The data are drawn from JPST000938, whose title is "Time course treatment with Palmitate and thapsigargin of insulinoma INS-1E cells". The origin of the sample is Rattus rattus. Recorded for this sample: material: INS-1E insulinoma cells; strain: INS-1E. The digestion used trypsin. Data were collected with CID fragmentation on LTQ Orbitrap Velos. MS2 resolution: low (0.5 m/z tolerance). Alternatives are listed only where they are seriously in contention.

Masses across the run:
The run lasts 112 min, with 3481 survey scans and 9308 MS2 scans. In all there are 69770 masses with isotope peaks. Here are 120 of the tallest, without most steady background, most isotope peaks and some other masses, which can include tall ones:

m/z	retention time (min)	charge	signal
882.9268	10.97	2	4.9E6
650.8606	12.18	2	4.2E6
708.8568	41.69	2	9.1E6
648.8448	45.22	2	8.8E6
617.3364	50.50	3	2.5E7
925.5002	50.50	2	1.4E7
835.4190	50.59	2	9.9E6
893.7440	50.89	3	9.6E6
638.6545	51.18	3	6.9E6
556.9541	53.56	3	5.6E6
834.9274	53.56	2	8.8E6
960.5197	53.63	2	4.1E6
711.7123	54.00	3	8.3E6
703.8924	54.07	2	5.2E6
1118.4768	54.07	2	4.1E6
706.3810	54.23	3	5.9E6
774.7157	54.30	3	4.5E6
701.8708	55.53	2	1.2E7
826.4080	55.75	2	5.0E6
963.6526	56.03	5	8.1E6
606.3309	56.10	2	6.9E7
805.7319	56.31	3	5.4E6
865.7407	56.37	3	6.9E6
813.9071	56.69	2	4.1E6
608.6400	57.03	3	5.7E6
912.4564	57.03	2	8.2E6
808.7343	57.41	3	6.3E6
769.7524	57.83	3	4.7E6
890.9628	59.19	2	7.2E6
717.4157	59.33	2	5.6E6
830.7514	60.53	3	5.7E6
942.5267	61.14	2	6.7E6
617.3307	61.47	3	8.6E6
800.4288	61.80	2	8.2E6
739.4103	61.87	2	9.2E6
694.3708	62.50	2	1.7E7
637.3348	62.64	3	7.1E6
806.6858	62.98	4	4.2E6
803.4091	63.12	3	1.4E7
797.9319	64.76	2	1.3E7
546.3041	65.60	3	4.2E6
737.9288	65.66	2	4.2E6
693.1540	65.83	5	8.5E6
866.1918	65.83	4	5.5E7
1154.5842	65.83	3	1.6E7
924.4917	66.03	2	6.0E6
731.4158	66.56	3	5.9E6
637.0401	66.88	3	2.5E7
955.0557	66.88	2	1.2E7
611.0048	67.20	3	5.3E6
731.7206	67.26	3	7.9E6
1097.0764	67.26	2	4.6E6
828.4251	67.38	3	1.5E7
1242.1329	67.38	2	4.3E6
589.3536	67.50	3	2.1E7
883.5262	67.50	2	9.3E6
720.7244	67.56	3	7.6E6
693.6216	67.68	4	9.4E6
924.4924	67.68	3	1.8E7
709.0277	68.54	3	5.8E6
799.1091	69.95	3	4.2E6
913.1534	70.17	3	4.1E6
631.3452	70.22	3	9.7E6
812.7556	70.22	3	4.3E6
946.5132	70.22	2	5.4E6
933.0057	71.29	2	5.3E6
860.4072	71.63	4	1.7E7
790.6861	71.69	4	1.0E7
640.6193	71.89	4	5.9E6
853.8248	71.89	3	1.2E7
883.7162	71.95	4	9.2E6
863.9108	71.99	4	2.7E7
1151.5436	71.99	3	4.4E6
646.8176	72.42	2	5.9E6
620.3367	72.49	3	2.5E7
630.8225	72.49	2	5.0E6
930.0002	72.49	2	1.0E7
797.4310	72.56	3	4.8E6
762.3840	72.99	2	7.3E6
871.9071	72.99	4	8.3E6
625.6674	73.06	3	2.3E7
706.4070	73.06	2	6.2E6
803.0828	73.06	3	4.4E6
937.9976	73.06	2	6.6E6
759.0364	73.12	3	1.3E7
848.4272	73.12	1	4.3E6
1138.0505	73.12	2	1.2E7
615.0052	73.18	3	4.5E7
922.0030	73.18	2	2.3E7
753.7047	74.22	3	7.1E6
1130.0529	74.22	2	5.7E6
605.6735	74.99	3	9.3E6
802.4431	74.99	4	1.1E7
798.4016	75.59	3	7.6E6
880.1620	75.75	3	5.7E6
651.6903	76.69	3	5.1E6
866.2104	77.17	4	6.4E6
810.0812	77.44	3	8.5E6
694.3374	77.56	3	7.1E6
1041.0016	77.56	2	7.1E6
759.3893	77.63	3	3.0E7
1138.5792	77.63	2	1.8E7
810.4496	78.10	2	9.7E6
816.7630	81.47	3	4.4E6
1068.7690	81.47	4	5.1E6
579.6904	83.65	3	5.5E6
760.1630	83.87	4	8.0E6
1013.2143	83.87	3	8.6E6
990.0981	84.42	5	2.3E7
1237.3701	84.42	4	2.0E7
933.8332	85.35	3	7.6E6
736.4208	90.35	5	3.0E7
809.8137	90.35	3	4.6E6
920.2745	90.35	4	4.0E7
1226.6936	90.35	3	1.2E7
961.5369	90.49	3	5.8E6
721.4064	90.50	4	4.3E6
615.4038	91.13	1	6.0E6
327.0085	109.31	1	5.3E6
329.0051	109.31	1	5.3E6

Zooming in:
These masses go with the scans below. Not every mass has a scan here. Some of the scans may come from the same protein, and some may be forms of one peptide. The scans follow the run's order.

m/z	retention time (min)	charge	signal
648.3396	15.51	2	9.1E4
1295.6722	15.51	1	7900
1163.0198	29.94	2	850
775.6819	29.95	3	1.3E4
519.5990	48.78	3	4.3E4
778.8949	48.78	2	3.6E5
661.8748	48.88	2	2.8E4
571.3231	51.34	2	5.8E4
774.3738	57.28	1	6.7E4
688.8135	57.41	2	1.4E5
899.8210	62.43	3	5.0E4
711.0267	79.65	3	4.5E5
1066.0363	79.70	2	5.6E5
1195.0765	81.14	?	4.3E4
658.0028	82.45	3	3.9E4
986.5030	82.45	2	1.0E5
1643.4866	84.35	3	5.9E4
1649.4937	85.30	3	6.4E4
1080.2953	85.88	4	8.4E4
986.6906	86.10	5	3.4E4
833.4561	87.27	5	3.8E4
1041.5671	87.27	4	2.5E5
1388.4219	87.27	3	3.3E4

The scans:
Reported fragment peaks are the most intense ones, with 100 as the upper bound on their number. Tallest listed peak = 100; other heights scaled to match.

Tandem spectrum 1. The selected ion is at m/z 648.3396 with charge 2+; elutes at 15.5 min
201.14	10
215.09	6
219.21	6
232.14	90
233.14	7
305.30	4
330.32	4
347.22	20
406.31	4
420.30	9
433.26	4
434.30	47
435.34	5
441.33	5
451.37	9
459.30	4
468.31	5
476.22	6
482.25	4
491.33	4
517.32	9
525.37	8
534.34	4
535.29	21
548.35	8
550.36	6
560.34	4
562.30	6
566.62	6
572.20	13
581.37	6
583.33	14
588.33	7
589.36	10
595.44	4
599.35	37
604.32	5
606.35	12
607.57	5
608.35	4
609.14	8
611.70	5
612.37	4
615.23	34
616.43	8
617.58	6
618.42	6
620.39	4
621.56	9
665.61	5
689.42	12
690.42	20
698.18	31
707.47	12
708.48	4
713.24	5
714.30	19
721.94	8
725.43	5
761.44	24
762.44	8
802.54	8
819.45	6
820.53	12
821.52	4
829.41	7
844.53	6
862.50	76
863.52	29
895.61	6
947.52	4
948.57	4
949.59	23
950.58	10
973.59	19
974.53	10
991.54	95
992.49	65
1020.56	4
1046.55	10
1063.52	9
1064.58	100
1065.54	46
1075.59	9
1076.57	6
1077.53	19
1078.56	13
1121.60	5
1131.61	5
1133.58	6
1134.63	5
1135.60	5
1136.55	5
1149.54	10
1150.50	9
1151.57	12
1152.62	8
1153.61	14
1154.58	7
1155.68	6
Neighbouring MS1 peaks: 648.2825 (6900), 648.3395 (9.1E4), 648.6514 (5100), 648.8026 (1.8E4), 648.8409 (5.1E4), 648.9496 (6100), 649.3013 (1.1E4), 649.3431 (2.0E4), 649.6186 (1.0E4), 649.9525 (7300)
Candidate: [iTRAQ8plex]-ETATLEDGR (0.99)
Source protein: Uncharacterized protein RGD1305828_predicted (Dpy19l4, A6JFT1, Rattus norvegicus)
Annotation:
* 1064.58 = b(7)
* 232.14 = y(2)
* 862.50 = y(8)
* 434.30 = b(1)
* 1065.54 = b(7) isotope
* 863.52 = y(8) isotope
* 761.44 = y(7)
* 949.59 = b(6)
* 535.29 = b(2)
* 690.42 = y(6)
* 347.22 = y(3)
* 707.47 = b(4)
* 606.35 = b(3)
* 689.42 = b(4)-H2O
* 820.53 = b(5)
* 1046.55 = b(7)-H2O
* 950.58 = b(6) isotope
* 589.36 = y(5)
* 517.32 = b(2)-H2O
* 802.54 = b(5)-H2O
* 762.44 = y(7) isotope
* 588.33 = b(3)-H2O
* 476.22 = y(4)
* 844.53 = y(8)-H2O
* 435.34 = b(1) isotope
* 1121.60 = b(8)
* 459.30 = y(4)-NH3
* 821.52 = b(5) isotope
* 406.31 = a(1)
* 708.48 = b(4) isotope

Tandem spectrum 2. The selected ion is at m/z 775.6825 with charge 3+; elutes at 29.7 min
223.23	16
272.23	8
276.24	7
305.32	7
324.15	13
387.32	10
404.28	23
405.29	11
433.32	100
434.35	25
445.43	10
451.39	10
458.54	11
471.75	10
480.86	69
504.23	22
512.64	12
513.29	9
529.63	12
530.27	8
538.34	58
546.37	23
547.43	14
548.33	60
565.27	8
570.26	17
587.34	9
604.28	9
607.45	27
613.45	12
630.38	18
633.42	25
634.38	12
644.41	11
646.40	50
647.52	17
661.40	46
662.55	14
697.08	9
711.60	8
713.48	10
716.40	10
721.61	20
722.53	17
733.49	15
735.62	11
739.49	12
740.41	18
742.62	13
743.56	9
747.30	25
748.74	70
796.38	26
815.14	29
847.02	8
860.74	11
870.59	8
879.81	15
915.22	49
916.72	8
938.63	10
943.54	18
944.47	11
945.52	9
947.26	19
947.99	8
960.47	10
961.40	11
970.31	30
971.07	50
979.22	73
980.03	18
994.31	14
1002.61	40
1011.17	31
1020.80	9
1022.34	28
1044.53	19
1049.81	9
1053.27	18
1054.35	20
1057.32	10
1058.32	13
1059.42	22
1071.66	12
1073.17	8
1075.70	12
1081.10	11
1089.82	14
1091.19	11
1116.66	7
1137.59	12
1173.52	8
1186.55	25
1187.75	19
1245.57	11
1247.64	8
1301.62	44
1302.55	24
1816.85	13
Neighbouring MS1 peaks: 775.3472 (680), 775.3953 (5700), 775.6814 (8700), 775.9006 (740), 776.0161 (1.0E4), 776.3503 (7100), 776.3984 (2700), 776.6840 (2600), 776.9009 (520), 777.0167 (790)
Candidate: [iTRAQ8plex]-QAEYFQDDM[Oxidation]TESDRNR (0.99)
Source protein: DDB1- and CUL4-associated factor 11 (Dcaf11, Q5M9G8, Rattus norvegicus)
Annotation:
* 433.32 = b(1)
* 1301.62 = b(8)
* 796.38 = b(4)
* 633.42 = b(3)
* 434.35 = b(1) isotope
* 1186.55 = b(7)
* 1302.55 = b(8) isotope
* 1187.75 = b(7) isotope
* 943.54 = b(5)
* 570.26 = y(9)++
* 223.23 = y(3)++
* 324.15 = y(5)++
* 1071.66 = b(6)
* 634.38 = b(3) isotope
* 512.64 = y(8)++
* 944.47 = b(5) isotope
* 445.43 = y(3)
* 847.02 = y(13)++

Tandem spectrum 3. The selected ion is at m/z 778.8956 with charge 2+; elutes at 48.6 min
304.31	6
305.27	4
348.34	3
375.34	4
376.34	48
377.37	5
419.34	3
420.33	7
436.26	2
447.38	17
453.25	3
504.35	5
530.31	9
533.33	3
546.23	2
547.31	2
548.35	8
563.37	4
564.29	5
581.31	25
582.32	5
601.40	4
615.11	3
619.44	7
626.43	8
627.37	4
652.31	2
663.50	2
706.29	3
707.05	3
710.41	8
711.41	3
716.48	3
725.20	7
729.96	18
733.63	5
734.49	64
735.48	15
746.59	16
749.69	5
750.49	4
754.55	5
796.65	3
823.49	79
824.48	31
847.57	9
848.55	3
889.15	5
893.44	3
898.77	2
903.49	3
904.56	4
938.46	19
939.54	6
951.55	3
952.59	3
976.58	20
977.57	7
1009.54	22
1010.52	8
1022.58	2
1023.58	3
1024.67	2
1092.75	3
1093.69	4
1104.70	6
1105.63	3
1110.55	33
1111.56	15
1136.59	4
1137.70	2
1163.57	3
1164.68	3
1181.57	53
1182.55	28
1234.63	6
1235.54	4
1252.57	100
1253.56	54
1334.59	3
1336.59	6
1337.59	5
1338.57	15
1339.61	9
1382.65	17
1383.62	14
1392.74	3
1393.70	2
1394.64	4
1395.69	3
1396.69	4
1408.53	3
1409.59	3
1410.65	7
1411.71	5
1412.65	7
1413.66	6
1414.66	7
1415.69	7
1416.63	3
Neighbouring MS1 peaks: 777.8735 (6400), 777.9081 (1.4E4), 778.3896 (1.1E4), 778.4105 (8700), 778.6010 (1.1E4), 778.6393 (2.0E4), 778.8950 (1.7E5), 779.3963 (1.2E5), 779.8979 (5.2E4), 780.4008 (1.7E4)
Candidate: [iTRAQ8plex]-AATADLEQYDR (0.99)
Source protein: Nucleobindin-2 (Nucb2, Q9JI85, Rattus norvegicus)
Annotation:
* 823.49 = y(6)
* 734.49 = b(5)
* 1181.57 = y(10)
* 376.34 = b(1)
* 1110.55 = y(9)
* 824.48 = y(6) isotope
* 1182.55 = y(10) isotope
* 581.31 = y(4)
* 1009.54 = y(8)
* 976.58 = b(7)
* 938.46 = y(7)
* 447.38 = b(2)
* 1382.65 = b(10)
* 1111.56 = y(9) isotope
* 735.48 = b(5) isotope
* 1383.62 = b(10) isotope
* 847.57 = b(6)
* 530.31 = b(3)-H2O
* 1010.52 = y(8) isotope
* 548.35 = b(3)
* 710.41 = y(5)
* 977.57 = b(7) isotope
* 619.44 = b(4)
* 1104.70 = b(8)
* 939.54 = y(7) isotope
* 564.29 = y(4)-NH3
* 582.32 = y(4) isotope
* 377.37 = b(1) isotope
* 563.37 = y(4)-H2O
* 601.40 = b(4)-H2O
* 419.34 = a(2)
* 1105.63 = b(8) isotope
* 1163.57 = y(10)-H2O
* 348.34 = a(1)
* 716.48 = b(5)-H2O
* 848.55 = b(6) isotope
* 453.25 = y(3)
* 711.41 = y(5) isotope
* 436.26 = y(3)-NH3

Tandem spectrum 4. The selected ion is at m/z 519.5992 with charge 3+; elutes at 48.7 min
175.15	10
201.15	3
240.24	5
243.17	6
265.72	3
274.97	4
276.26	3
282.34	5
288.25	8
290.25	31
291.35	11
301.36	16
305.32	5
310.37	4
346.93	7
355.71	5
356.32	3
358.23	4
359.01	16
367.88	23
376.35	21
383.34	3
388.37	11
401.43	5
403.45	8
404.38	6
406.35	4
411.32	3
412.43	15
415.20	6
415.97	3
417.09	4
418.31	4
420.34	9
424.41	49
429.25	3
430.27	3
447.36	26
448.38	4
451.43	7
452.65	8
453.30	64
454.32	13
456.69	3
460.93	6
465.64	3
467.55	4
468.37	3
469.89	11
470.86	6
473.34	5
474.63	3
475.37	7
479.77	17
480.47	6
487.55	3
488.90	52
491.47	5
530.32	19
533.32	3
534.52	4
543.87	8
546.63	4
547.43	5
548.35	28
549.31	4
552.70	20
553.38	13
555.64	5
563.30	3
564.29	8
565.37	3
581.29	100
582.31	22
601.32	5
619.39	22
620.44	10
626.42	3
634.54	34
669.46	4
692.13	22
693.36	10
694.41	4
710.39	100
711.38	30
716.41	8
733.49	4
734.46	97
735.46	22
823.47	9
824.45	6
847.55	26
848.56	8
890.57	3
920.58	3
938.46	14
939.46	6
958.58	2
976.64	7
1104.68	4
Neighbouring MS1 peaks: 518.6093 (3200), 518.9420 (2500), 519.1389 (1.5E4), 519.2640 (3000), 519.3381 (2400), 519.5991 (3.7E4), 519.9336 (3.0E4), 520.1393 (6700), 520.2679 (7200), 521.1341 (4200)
Same neutral mass as scan 3, in a different charge state and at about the same time. Shared peaks include that scan's b(6), b(7), b(8), y(3), y(4), y(5), y(6) and y(7).
Candidate: [iTRAQ8plex]-AATADLEQYDR (0.99)
Source protein: Nucleobindin-2 (Nucb2, Q9JI85, Rattus norvegicus)
Annotation:
* 710.39 = y(5)
* 581.29 = y(4)
* 734.46 = b(5)
* 453.30 = y(3)
* 488.90 = b(7)++
* 424.41 = b(6)++
* 634.54 = b(9)++
* 290.25 = y(2)
* 711.38 = y(5) isotope
* 548.35 = b(3)
* 447.36 = b(2)
* 847.55 = b(6)
* 367.88 = b(5)++
* 735.46 = b(5) isotope
* 582.31 = y(4) isotope
* 692.13 = b(10)++
* 619.39 = b(4)
* 376.35 = b(1)
* 530.32 = b(3)-H2O
* 359.01 = b(5)-H2O++
* 412.43 = y(6)++
* 938.46 = y(7)
* 454.32 = y(3) isotope
* 469.89 = y(7)++
* 175.15 = y(1)
* 620.44 = b(4) isotope
* 823.47 = y(6)
* 543.87 = b(8)-H2O++
* 564.29 = y(4)-NH3
* 848.56 = b(6) isotope
* 716.41 = b(5)-H2O
* 976.64 = b(7)
* 939.46 = y(7) isotope
* 824.45 = y(6) isotope
* 355.71 = y(5)++
* 448.38 = b(2) isotope
* 1104.68 = b(8)
* 549.31 = b(3) isotope
* 563.30 = y(4)-H2O
* 565.37 = y(4)-NH3 isotope
* 958.58 = b(7)-H2O

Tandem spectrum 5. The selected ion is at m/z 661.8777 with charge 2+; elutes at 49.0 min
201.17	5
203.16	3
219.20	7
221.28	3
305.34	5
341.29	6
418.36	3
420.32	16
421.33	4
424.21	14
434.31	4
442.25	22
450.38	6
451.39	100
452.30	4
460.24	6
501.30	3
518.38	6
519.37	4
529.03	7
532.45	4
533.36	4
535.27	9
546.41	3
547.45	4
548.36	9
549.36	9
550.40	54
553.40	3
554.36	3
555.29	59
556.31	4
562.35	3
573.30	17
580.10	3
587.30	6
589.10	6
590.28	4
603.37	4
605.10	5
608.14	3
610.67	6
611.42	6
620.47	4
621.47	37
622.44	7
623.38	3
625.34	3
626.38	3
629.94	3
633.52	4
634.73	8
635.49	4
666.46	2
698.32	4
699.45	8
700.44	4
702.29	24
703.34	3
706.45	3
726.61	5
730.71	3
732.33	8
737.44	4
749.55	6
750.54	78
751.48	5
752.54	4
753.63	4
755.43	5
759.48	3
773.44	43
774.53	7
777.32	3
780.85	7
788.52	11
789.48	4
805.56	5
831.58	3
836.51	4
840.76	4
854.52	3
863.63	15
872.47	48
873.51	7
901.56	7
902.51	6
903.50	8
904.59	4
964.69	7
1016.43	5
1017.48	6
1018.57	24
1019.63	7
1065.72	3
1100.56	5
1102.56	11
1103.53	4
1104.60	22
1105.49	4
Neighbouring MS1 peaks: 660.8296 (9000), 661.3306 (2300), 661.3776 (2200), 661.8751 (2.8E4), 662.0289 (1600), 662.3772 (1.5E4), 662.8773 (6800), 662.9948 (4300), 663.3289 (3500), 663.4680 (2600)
Candidate: [Acetyl]-AGSTTIEAVK[iTRAQ8plex] (0.99)
Source protein: Tropomyosin alpha-3 chain (Tpm3, Q63610, Rattus norvegicus)
Annotation:
* 451.39 = y(1)
* 750.54 = y(4)
* 555.29 = b(6)-H2O
* 550.40 = y(2)
* 872.47 = b(9)
* 773.44 = b(8)
* 621.47 = y(3)
* 702.29 = b(7)
* 442.25 = b(5)-H2O
* 573.30 = b(6)
* 863.63 = y(5)
* 622.44 = y(3) isotope
* 964.69 = y(6)
* 774.53 = b(8) isotope
* 873.51 = b(9) isotope
* 460.24 = b(5)
* 341.29 = b(4)-H2O
* 751.48 = y(4) isotope
* 755.43 = b(8)-H2O
* 434.31 = y(1)-NH3
* 452.30 = y(1) isotope
* 556.31 = b(6)-H2O isotope
* 532.45 = y(2)-H2O
* 854.52 = b(9)-H2O
* 1065.72 = y(7)
* 703.34 = b(7) isotope

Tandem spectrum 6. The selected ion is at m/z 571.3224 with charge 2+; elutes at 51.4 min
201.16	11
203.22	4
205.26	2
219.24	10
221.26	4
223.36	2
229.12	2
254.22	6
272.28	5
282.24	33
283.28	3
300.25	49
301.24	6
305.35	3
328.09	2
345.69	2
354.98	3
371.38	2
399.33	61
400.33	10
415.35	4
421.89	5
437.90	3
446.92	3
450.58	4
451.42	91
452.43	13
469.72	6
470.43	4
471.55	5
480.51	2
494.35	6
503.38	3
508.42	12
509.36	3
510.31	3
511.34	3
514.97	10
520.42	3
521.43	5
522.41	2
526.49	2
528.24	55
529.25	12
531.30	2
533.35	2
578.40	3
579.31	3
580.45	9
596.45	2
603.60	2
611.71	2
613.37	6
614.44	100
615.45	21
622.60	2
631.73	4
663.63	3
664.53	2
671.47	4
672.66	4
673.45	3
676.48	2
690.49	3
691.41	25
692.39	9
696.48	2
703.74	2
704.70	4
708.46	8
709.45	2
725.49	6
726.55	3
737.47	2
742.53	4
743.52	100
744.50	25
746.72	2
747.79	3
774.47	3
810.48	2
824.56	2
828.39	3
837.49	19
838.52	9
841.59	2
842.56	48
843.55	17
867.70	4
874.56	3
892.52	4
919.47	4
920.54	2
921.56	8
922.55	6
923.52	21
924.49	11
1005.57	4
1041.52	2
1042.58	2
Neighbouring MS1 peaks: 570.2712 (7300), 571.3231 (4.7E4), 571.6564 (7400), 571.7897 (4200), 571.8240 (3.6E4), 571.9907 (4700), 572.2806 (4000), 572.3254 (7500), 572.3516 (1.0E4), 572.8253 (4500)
Candidate: [Acetyl]-ASVVEYK[iTRAQ8plex] (0.99)
Source protein: Arginyl-tRNA--protein transferase 1 (Ate1, A0A0G2JX45, Rattus norvegicus)
Annotation:
* 614.44 = y(2)
* 743.52 = y(3)
* 451.42 = y(1)
* 399.33 = b(4)
* 528.24 = b(5)
* 300.25 = b(3)
* 842.56 = y(4)
* 282.24 = b(3)-H2O
* 744.50 = y(3) isotope
* 691.41 = b(6)
* 615.45 = y(2) isotope
* 843.55 = y(4) isotope
* 452.43 = y(1) isotope
* 529.25 = b(5) isotope
* 201.16 = b(2)
* 514.97 = y(6)++
* 400.33 = b(4) isotope
* 692.39 = b(6) isotope
* 725.49 = y(3)-H2O
* 272.28 = a(3)
* 596.45 = y(2)-H2O
* 824.56 = y(4)-H2O

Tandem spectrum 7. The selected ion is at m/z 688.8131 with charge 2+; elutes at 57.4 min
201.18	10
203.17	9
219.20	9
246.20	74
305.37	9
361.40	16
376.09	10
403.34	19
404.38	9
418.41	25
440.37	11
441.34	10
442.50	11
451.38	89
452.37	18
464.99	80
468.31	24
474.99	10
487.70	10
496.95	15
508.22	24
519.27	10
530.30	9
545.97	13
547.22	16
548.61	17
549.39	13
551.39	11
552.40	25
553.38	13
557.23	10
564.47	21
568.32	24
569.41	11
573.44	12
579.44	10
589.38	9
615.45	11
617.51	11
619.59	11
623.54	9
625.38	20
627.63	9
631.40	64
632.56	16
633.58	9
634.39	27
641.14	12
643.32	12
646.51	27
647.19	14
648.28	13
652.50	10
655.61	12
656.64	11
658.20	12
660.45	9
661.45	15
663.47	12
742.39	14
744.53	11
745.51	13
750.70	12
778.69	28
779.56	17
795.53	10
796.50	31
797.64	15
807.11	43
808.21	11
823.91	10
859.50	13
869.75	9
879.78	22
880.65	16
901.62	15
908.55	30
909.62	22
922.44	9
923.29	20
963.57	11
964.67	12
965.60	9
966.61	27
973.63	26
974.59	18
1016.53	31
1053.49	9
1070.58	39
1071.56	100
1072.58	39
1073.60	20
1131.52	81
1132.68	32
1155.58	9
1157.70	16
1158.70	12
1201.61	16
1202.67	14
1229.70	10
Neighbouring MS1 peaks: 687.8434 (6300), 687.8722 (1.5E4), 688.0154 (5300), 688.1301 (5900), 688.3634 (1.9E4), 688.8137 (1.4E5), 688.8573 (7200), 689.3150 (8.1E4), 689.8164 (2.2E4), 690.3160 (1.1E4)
Candidate: [iTRAQ8plex]-YLC[Carbamidomethyl]C[Carbamidomethyl]DDAR (0.90)
Source protein: Ras association (RalGDS/AF-6) and pleckstrin homology domains 1 (Raph1, A0A8I6A272, Rattus norvegicus)
Annotation:
* 1131.52 = b(6)
* 246.20 = y(2)
* 1132.68 = b(6) isotope
* 1016.53 = b(5)
* 796.50 = y(6)
* 468.31 = b(1)
* 797.64 = y(6) isotope
* 440.37 = a(1)

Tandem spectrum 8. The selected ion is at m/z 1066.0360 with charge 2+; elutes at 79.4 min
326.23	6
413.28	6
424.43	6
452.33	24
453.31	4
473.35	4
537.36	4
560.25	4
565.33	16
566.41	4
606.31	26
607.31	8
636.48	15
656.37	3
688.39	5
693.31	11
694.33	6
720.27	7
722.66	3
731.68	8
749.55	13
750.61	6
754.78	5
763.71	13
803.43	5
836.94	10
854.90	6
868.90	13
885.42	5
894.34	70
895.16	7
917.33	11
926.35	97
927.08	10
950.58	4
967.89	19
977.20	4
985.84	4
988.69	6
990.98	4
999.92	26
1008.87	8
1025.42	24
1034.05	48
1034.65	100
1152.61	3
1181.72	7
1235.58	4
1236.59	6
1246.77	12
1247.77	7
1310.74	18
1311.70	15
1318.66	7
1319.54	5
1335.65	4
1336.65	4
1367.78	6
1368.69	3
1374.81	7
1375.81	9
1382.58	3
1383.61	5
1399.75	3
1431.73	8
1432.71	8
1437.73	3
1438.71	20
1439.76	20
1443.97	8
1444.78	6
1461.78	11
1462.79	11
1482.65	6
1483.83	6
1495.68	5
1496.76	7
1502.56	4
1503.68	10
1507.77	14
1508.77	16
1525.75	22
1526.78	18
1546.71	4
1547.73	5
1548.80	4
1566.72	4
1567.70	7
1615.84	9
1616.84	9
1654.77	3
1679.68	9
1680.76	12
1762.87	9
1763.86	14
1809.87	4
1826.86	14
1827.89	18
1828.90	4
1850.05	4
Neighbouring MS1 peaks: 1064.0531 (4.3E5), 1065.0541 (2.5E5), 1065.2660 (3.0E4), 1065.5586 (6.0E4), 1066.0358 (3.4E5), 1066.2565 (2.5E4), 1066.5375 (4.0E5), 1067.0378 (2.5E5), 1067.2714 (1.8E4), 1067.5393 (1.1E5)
Candidate: [iTRAQ8plex]-FLALM[Oxidation]REEGASPLDFD (0.99)
Source protein: Vesicle-fusing ATPase (Nsf, Q9QUL6, Rattus norvegicus)
Annotation:
* 1034.65 = b(6)-H2O
* 926.35 = b(14)++
* 606.31 = y(5)
* 452.33 = b(1)
* 1525.75 = b(11)
* 1439.76 = b(10) isotope
* 1438.71 = b(10)
* 1310.74 = b(8)
* 1526.78 = b(11) isotope
* 565.33 = b(2)
* 1508.77 = b(11)-NH3
* 1311.70 = b(8) isotope
* 636.48 = b(3)
* 1507.77 = b(11)-H2O
* 763.71 = b(11)++
* 749.55 = b(4)
* 693.31 = y(6)
* 1679.68 = y(15)
* 607.31 = y(5) isotope
* 1181.72 = b(7)
* 1367.78 = b(9)
* 424.43 = a(1)
* 694.33 = y(6) isotope
* 750.61 = b(4) isotope
* 1495.68 = y(13)
* 803.43 = y(8)-H2O
* 566.41 = b(2) isotope
* 1566.72 = y(14)
* 537.36 = a(2)
* 1235.58 = y(11)
* 950.58 = y(9)
* 453.31 = b(1) isotope
* 1382.58 = y(12)
* 1368.69 = b(9) isotope

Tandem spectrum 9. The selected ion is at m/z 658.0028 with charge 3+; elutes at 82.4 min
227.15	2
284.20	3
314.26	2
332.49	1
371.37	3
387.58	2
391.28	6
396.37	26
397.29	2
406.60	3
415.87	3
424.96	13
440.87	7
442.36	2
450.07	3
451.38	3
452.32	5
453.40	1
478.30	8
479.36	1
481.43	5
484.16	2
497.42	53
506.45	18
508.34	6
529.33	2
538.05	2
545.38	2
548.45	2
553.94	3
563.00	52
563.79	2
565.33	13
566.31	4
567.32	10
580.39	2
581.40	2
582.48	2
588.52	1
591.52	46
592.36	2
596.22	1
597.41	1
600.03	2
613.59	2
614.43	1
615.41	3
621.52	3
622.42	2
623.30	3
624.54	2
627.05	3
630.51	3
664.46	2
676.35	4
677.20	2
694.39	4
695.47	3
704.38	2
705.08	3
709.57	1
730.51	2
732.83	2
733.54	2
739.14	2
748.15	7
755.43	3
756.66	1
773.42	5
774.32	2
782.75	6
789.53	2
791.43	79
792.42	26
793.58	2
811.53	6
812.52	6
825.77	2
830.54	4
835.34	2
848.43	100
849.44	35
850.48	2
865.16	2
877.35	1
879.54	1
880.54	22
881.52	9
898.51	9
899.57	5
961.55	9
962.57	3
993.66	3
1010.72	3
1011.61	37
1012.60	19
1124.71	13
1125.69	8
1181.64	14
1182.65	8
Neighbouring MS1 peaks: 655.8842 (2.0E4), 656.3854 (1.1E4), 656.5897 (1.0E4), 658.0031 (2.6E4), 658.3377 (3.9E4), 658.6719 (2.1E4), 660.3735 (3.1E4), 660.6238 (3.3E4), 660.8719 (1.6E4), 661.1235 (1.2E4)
Candidate: [iTRAQ8plex]-FDPFSLLGPESSSER (0.99)
Source protein: KIAA1671 homolog (Kiaa1671, A0A0G2JZ88, Rattus norvegicus)
Annotation:
* 848.43 = y(8)
* 791.43 = y(7) or b(12)++
* 563.00 = b(7)++
* 591.52 = b(8)++
* 1011.61 = b(6)
* 849.44 = y(8) isotope
* 396.37 = y(7)++
* 880.54 = b(5)-H2O
* 1012.60 = b(6) isotope
* 506.45 = b(6)++
* 1181.64 = b(8)
* 1124.71 = b(7)
* 424.96 = y(8)++
* 565.33 = y(5)
* 567.32 = b(2)
* 898.51 = b(5)
* 881.52 = b(5)-H2O isotope
* 961.55 = y(9)
* 478.30 = y(4)
* 1182.65 = b(8) isotope
* 1125.69 = b(7) isotope
* 748.15 = b(11)++
* 811.53 = b(4)
* 391.28 = y(3)
* 773.42 = y(7)-H2O
* 452.32 = b(1)
* 481.43 = y(9)++
* 694.39 = y(6)
* 566.31 = y(5) isotope
* 676.35 = y(6)-H2O
* 993.66 = b(6)-H2O
* 962.57 = y(9) isotope
* 581.40 = y(11)++
* 664.46 = b(3)
* 774.32 = y(7)-H2O isotope
* 453.40 = b(1) isotope
* 479.36 = y(4) isotope

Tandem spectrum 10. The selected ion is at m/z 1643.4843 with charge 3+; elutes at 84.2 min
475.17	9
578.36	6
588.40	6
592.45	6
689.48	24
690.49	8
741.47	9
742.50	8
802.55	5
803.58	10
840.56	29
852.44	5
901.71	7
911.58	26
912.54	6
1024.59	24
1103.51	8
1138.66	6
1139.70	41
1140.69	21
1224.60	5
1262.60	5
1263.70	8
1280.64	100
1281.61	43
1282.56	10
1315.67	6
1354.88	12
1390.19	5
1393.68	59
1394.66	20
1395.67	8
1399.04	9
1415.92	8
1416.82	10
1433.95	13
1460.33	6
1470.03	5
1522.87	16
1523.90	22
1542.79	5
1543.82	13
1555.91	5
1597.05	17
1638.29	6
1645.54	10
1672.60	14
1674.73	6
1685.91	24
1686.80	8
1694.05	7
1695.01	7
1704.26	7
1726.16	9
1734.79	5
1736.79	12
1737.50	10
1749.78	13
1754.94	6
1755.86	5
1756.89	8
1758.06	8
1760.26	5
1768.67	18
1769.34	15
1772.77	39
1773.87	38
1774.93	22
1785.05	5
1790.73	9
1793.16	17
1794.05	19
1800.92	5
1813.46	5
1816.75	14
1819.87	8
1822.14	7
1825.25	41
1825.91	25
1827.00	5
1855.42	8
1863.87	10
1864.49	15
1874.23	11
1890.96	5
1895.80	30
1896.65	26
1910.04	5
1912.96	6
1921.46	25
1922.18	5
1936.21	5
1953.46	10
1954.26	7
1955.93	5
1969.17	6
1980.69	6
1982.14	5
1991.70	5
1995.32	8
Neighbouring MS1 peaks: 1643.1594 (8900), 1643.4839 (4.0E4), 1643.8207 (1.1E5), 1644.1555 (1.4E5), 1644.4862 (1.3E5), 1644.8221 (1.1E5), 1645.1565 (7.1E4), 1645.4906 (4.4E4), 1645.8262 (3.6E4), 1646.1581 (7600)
Candidate: [iTRAQ8plex]-LC[Carbamidomethyl]YVALDFEQEM[Oxidation]ATAASSSSLEK[iTRAQ8plex]SYELPD[Dehydrated]GQVITIGNER (0.85)
Source protein: Actin, cytoplasmic 2 (Actg1, P63259, Rattus norvegicus) (or a close relative)
Annotation:
* 1280.64 = y(12)
* 1393.68 = y(13)
* 1281.61 = y(12) isotope
* 1825.25 = b(27)++
* 1139.70 = b(7)
* 1772.77 = y(16)
* 1773.87 = y(16) isotope
* 1895.80 = y(32)++
* 840.56 = b(4)
* 911.58 = b(5)
* 1024.59 = b(6)
* 1685.91 = y(15)
* 689.48 = y(6)
* 1140.69 = b(7) isotope
* 1394.66 = y(13) isotope
* 1768.67 = b(26)++
* 1522.87 = y(14)
* 1864.49 = b(28)-H2O++
* 1433.95 = y(24)++
* 1543.82 = b(10)
* 1354.88 = y(22)++
* 741.47 = b(3)
* 475.17 = y(4)
* 1415.92 = b(9)
* 1819.87 = b(12)
* 1686.80 = y(15) isotope
* 690.49 = y(6) isotope
* 1263.70 = y(12)-NH3
* 901.71 = y(8)
* 1822.14 = y(31)++
* 1754.94 = y(16)-H2O
* 912.54 = b(5) isotope
* 578.36 = b(2)
* 592.45 = y(11)++
* 588.40 = y(5)
* 1912.96 = b(29)-H2O++
* 1460.33 = y(25)-H2O++
* 1922.18 = b(29)++
* 1755.86 = y(16)-H2O isotope
* 1890.96 = b(13)
* 802.55 = y(7)

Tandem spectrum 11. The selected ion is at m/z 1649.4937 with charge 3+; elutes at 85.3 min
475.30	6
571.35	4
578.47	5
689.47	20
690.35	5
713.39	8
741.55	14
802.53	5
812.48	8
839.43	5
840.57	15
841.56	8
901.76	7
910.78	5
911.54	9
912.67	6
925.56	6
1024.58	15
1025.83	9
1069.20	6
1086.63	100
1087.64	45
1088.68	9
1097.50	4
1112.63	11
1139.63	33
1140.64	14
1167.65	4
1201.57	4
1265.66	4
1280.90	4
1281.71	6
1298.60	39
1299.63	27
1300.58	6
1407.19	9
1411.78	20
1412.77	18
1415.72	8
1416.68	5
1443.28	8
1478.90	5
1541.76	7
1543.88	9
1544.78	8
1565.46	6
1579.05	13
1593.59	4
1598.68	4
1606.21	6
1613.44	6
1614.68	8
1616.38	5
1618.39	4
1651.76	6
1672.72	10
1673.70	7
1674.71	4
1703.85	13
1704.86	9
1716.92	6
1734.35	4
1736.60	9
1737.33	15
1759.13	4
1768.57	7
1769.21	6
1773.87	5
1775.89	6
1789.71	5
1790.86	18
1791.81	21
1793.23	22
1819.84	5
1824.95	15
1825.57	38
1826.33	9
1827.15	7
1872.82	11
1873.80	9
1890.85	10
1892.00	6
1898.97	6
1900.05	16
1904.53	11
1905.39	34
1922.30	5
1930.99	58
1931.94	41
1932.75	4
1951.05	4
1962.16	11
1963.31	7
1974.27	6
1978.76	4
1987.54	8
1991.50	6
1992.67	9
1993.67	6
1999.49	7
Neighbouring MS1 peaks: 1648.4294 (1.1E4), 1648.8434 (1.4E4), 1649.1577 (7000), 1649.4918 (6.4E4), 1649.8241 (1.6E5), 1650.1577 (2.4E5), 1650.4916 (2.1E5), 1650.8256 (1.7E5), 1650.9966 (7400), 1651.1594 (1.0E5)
Relative to scan 10, the neutral mass is about 18.03 Da heavier. The peaks in common include that scan's b(10), b(12), b(13), b(26)++, b(27)++, y(4), y(6) and y(7). Shifted by that mass, divided by the ion's charge: that scan's b(29)++ to 1930.99, y(12) to 1298.60, y(13) to 1411.78, y(15) to 1703.85, y(16) to 1790.86.
Candidate: [iTRAQ8plex]-LC[Carbamidomethyl]YVALDFEQEM[Oxidation]ATAASSSSLEK[iTRAQ8plex]SYELPDGQVITIGNER (0.99)
Source protein: Actin, cytoplasmic 2 (Actg1, P63259, Rattus norvegicus) (or a close relative)
Annotation:
* 1086.63 = y(10)
* 1930.99 = b(29)++
* 1087.64 = y(10) isotope
* 1298.60 = y(12)
* 1139.63 = b(7)
* 1299.63 = y(12) isotope
* 1791.81 = y(16) isotope
* 1411.78 = y(13)
* 689.47 = y(6)
* 1790.86 = y(16)
* 1412.77 = y(13) isotope
* 1024.58 = b(6)
* 1824.95 = b(27)++
* 840.57 = b(4)
* 741.55 = b(3)
* 1140.64 = b(7) isotope
* 1579.05 = b(23)++
* 1703.85 = y(15)
* 1904.53 = y(32)++
* 1872.82 = b(13)-H2O
* 1962.16 = y(33)++
* 1672.72 = b(11)
* 1890.85 = b(13)
* 1704.86 = y(15) isotope
* 911.54 = b(5)
* 1407.19 = y(23)++
* 1543.88 = b(10)
* 1873.80 = b(13)-H2O isotope
* 1415.72 = b(9)
* 713.39 = a(3)
* 1544.78 = b(10) isotope
* 812.48 = a(4)
* 841.56 = b(4) isotope
* 1673.70 = b(11) isotope
* 1768.57 = b(26)++
* 1613.44 = b(24)-H2O++
* 1281.71 = y(12)-NH3
* 475.30 = y(4)
* 1892.00 = b(13) isotope
* 912.67 = b(5) isotope
* 690.35 = y(6) isotope
* 1416.68 = b(9) isotope
* 578.47 = b(2)
* 802.53 = y(7)
* 1819.84 = b(12)
* 1773.87 = y(16)-NH3
* 1201.57 = y(11)
* 571.35 = y(5)-NH3

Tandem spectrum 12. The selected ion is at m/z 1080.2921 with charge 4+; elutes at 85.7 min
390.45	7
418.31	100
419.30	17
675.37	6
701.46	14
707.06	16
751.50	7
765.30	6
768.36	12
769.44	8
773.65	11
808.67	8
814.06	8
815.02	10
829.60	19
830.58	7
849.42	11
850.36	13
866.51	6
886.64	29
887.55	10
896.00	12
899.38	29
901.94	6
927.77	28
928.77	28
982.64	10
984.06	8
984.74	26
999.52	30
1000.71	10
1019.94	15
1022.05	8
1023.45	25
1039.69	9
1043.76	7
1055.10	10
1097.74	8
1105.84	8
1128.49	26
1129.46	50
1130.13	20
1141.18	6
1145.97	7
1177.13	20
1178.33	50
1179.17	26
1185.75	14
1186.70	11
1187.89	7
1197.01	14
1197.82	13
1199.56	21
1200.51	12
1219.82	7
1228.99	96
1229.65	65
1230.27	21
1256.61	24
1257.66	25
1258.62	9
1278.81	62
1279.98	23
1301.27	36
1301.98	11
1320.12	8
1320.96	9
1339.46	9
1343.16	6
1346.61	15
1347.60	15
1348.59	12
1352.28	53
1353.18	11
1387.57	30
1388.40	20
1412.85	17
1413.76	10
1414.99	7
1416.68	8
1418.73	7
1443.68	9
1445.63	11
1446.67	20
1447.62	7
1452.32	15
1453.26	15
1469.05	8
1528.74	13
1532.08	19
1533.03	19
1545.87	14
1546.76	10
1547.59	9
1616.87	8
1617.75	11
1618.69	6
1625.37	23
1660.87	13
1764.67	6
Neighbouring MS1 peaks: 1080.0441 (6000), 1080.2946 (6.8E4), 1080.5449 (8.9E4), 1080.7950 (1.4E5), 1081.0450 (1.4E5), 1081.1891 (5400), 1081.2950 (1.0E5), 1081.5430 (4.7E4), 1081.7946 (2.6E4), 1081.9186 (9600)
Candidate: [iTRAQ8plex]-LPGEGAGLADAC[Carbamidomethyl]EAM[Dioxidation]VTVMAALGVAVDGGK[iTRAQ8plex]DSLSM[Oxidation]AAR (0.50) or [iTRAQ8plex]-LPGEGAGLADAC[Carbamidomethyl]EAMVTVM[Dioxidation]AALGVAVDGGK[iTRAQ8plex]DSLSM[Oxidation]AAR (0.40)
Source protein: Phosphoribosylformylglycinamidine synthase (Pfas, D4AB17, Rattus norvegicus)
Annotation, taking the likeliest candidate:
* 418.31 = b(1)
* 1301.27 = y(37)+++
* 1387.57 = y(25)++
* 999.52 = b(8)
* 886.64 = b(7)
* 927.77 = y(16)++
* 1256.61 = b(11)
* 1532.08 = y(27)++
* 829.60 = b(6)
* 1412.85 = y(11)
* 419.30 = b(1) isotope
* 707.06 = y(11)++
* 1346.61 = b(25)++
* 1545.87 = b(13)
* 701.46 = b(4)
* 1185.75 = b(10)
* 849.42 = y(8)-NH3 or y(14)++
* 1186.70 = b(10) isotope
* 887.55 = b(7) isotope
* 1546.76 = b(13) isotope
* 1000.71 = b(8) isotope
* 1413.76 = y(11) isotope
* 1055.10 = y(19)++
* 1105.84 = b(19)++
* 1416.68 = b(12)
* 814.06 = y(13)++ or y(22)+++
* 1616.87 = b(14)
* 984.06 = y(17)++
* 830.58 = b(6) isotope
* 751.50 = y(7)
* 390.45 = a(1)
* 866.51 = y(8)
* 1141.18 = b(20)++

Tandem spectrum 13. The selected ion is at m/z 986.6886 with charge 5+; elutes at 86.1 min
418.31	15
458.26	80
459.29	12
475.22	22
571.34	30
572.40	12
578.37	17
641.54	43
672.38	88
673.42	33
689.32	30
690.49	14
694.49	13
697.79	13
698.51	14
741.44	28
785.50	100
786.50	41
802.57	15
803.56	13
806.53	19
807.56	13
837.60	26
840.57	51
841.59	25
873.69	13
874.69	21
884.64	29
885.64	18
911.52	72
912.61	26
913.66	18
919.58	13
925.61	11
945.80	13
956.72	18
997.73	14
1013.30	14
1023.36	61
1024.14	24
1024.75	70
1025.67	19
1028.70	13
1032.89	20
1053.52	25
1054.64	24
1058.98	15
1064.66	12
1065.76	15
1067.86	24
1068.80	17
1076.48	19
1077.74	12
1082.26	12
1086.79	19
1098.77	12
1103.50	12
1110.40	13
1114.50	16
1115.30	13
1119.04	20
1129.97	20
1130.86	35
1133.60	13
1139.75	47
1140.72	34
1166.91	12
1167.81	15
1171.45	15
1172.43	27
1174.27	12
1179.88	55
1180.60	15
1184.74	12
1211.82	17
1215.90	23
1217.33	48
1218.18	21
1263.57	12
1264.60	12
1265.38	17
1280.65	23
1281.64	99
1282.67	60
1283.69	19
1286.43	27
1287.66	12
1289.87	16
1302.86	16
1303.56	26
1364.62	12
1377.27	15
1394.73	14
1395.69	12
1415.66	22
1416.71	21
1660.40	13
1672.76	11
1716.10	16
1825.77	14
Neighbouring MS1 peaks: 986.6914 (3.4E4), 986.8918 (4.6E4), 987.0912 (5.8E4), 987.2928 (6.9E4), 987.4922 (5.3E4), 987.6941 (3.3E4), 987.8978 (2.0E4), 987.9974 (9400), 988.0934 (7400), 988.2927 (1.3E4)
Compared with scan 11, the neutral mass is about 17.05 Da lighter. Shared peaks include that scan's b(2), b(3), b(4), b(5), b(6) and b(7). Shifted by that mass: that scan's y(4) to 458.26, y(6) to 672.38, y(7) to 785.50, y(11) to 1184.74, y(12) to 1281.64.
Candidate: [iTRAQ8plex]-LC[Carbamidomethyl]YVALDFEQEM[Oxidation]ATAASSSSLEK[iTRAQ8plex]SYELPDGQVITIGN[Ammonia-loss]ER (0.70)
Source protein: Actin, cytoplasmic 2 (Actg1, P63259, Rattus norvegicus) (or a close relative), if the peptide is right
Annotation:
* 785.50 = y(7)
* 1281.64 = y(12)
* 672.38 = y(6)
* 458.26 = y(4)
* 911.52 = b(5)
* 1024.75 = b(6)
* 1282.67 = y(12) isotope
* 840.57 = b(4)
* 1139.75 = b(7)
* 641.54 = y(12)++
* 786.50 = y(7) isotope
* 1140.72 = b(7) isotope
* 673.42 = y(6) isotope
* 571.34 = y(5)
* 884.64 = y(8)
* 741.44 = b(3)
* 912.61 = b(5) isotope
* 841.59 = b(4) isotope
* 1025.67 = b(6) isotope
* 885.64 = y(8) isotope
* 578.37 = b(2)
* 1302.86 = y(21)-H2O++ or y(33)+++
* 418.31 = b(1)
* 1394.73 = y(13)
* 1395.69 = y(13) isotope
* 572.40 = y(5) isotope
* 459.29 = y(4) isotope
* 1264.60 = y(32)+++ or y(12)-NH3
* 1184.74 = y(11)

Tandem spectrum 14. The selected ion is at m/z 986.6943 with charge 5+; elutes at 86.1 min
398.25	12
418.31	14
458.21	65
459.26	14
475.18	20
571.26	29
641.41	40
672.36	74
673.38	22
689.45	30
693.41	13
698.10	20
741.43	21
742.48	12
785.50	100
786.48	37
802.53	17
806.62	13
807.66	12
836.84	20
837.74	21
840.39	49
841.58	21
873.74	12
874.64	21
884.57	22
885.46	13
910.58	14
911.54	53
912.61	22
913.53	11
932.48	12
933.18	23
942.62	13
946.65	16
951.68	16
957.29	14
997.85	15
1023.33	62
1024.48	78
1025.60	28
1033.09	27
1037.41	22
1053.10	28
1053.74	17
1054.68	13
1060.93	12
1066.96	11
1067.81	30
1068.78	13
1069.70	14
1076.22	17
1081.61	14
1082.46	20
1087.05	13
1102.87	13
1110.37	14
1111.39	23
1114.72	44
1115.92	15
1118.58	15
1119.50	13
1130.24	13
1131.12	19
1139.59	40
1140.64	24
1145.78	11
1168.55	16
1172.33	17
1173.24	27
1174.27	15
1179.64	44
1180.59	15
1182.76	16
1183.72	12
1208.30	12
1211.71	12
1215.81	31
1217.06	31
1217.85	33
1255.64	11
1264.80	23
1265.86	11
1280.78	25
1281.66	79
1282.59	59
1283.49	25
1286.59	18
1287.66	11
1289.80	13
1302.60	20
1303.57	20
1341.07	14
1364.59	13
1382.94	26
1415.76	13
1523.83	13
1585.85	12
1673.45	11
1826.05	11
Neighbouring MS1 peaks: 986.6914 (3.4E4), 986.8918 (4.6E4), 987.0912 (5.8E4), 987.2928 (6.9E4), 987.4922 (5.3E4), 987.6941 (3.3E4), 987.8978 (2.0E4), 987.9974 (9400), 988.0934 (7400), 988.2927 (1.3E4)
Candidate: unassigned

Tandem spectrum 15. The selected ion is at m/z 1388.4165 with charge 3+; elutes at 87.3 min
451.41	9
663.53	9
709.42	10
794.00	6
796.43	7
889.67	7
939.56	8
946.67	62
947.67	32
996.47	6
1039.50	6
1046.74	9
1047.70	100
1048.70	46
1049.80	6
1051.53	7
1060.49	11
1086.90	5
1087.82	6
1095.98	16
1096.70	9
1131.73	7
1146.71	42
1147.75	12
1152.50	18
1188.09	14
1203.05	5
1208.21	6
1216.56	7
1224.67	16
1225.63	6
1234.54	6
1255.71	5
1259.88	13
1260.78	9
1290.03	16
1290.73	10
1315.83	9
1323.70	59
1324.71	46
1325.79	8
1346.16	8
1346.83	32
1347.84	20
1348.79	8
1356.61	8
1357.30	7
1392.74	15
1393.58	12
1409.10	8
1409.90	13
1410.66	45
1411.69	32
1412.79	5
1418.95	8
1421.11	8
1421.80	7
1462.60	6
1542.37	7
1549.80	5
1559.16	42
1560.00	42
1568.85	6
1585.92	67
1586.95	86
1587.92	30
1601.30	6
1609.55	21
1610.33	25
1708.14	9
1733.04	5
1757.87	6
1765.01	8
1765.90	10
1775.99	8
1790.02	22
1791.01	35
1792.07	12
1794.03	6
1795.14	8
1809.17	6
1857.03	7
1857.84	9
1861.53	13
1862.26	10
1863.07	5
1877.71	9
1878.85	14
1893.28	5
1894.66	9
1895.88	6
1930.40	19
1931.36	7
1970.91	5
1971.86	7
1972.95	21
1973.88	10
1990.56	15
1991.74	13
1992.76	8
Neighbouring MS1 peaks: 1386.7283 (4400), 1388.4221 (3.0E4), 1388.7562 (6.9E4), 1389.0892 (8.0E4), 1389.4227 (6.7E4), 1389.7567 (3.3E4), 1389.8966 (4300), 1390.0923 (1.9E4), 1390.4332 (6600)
Candidate: [iTRAQ8plex]-ASFANEDGQVSPGSLLLAGAIAGM[Oxidation]PAASLVTPADVIK[iTRAQ8plex] (0.99)
Source protein: Electrogenic aspartate/glutamate antiporter SLC25A13, mitochondrial (Slc25a13, F1LZW6, Rattus norvegicus)
Annotation:
* 1047.70 = y(7)
* 1585.92 = y(13)
* 946.67 = y(6)
* 1323.70 = b(10)
* 1324.71 = b(10) isotope
* 1048.70 = y(7) isotope
* 1410.66 = b(11)
* 1559.16 = b(30)++
* 1146.71 = y(8)
* 947.67 = y(6) isotope
* 1411.69 = b(11) isotope
* 1346.83 = y(10)
* 1790.02 = y(15)
* 1972.95 = b(17)-H2O
* 1609.55 = b(31)++
* 1347.84 = y(10) isotope
* 1152.50 = b(21)++
* 1290.03 = b(24)++
* 1095.98 = b(20)++
* 1224.67 = b(9)
* 1392.74 = b(11)-H2O
* 1188.09 = b(22)++
* 1259.88 = y(9)
* 1147.75 = y(8) isotope
* 1393.58 = b(11)-H2O isotope
* 1060.49 = b(19)++
* 1973.88 = b(17)-H2O isotope
* 1765.90 = b(15) isotope
* 709.42 = y(11)++
* 1260.78 = y(9) isotope
* 663.53 = y(3)
* 1894.66 = y(36)++
* 451.41 = y(1)
* 1421.11 = y(27)++
* 1765.01 = b(15)
* 1857.03 = b(36)++
* 1568.85 = y(13)-NH3
* 1225.63 = b(9) isotope
* 1039.50 = b(7)
* 1733.04 = y(14)
* 1549.80 = b(30)-H2O++

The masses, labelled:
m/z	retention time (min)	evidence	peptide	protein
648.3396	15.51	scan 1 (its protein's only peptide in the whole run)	[iTRAQ8plex]-ETATLEDGR	Dpy19l4 (rests on one peptide)
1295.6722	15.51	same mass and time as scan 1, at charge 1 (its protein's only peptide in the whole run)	[iTRAQ8plex]-ETATLEDGR	Dpy19l4 (rests on one peptide)
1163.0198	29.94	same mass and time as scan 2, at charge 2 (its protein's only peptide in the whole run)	[iTRAQ8plex]-QAEYFQDDM[Oxidation]TESDRNR	Dcaf11 (rests on one peptide)
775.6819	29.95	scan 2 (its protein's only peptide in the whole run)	[iTRAQ8plex]-QAEYFQDDM[Oxidation]TESDRNR	Dcaf11 (rests on one peptide)
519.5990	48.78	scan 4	[iTRAQ8plex]-AATADLEQYDR	Nucb2
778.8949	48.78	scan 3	[iTRAQ8plex]-AATADLEQYDR	Nucb2
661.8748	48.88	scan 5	[Acetyl]-AGSTTIEAVK[iTRAQ8plex]	Tpm3
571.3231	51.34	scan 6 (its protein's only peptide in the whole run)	[Acetyl]-ASVVEYK[iTRAQ8plex]	Ate1 (rests on one peptide)
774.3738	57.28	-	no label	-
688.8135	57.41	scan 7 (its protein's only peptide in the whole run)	[iTRAQ8plex]-YLC[Carbamidomethyl]C[Carbamidomethyl]DDAR	Raph1 (rests on one peptide)
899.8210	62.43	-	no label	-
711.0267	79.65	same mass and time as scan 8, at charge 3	[iTRAQ8plex]-FLALM[Oxidation]REEGASPLDFD	Nsf
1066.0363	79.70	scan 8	[iTRAQ8plex]-FLALM[Oxidation]REEGASPLDFD	Nsf
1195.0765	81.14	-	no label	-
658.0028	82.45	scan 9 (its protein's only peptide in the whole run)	[iTRAQ8plex]-FDPFSLLGPESSSER	KIAA1671 homolog (A0A0G2JZ88) (rests on one peptide)
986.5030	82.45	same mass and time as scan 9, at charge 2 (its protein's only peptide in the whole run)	[iTRAQ8plex]-FDPFSLLGPESSSER	KIAA1671 homolog (A0A0G2JZ88) (rests on one peptide)
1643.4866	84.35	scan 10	[iTRAQ8plex]-LC[Carbamidomethyl]YVALDFEQEM[Oxidation]ATAASSSSLEK[iTRAQ8plex]SYELPD[Dehydrated]GQVITIGNER	Actg1 (or a close relative)
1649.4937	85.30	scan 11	[iTRAQ8plex]-LC[Carbamidomethyl]YVALDFEQEM[Oxidation]ATAASSSSLEK[iTRAQ8plex]SYELPDGQVITIGNER	Actg1 (or a close relative)
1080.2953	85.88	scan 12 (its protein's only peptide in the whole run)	[iTRAQ8plex]-LPGEGAGLADAC[Carbamidomethyl]EAM[Dioxidation]VTVMAALGVAVDGGK[iTRAQ8plex]DSLSM[Oxidation]AAR (site uncertain)	Pfas (rests on one peptide)
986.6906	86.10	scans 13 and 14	[iTRAQ8plex]-LC[Carbamidomethyl]YVALDFEQEM[Oxidation]ATAASSSSLEK[iTRAQ8plex]SYELPDGQVITIGN[Ammonia-loss]ER (uncertain)	Actg1 (or a close relative), if the peptide is right
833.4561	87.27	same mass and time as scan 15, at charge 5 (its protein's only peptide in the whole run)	[iTRAQ8plex]-ASFANEDGQVSPGSLLLAGAIAGM[Oxidation]PAASLVTPADVIK[iTRAQ8plex]	Slc25a13 (rests on one peptide)
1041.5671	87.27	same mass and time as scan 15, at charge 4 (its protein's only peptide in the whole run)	[iTRAQ8plex]-ASFANEDGQVSPGSLLLAGAIAGM[Oxidation]PAASLVTPADVIK[iTRAQ8plex]	Slc25a13 (rests on one peptide)
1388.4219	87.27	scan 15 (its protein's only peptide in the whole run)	[iTRAQ8plex]-ASFANEDGQVSPGSLLLAGAIAGM[Oxidation]PAASLVTPADVIK[iTRAQ8plex]	Slc25a13 (rests on one peptide)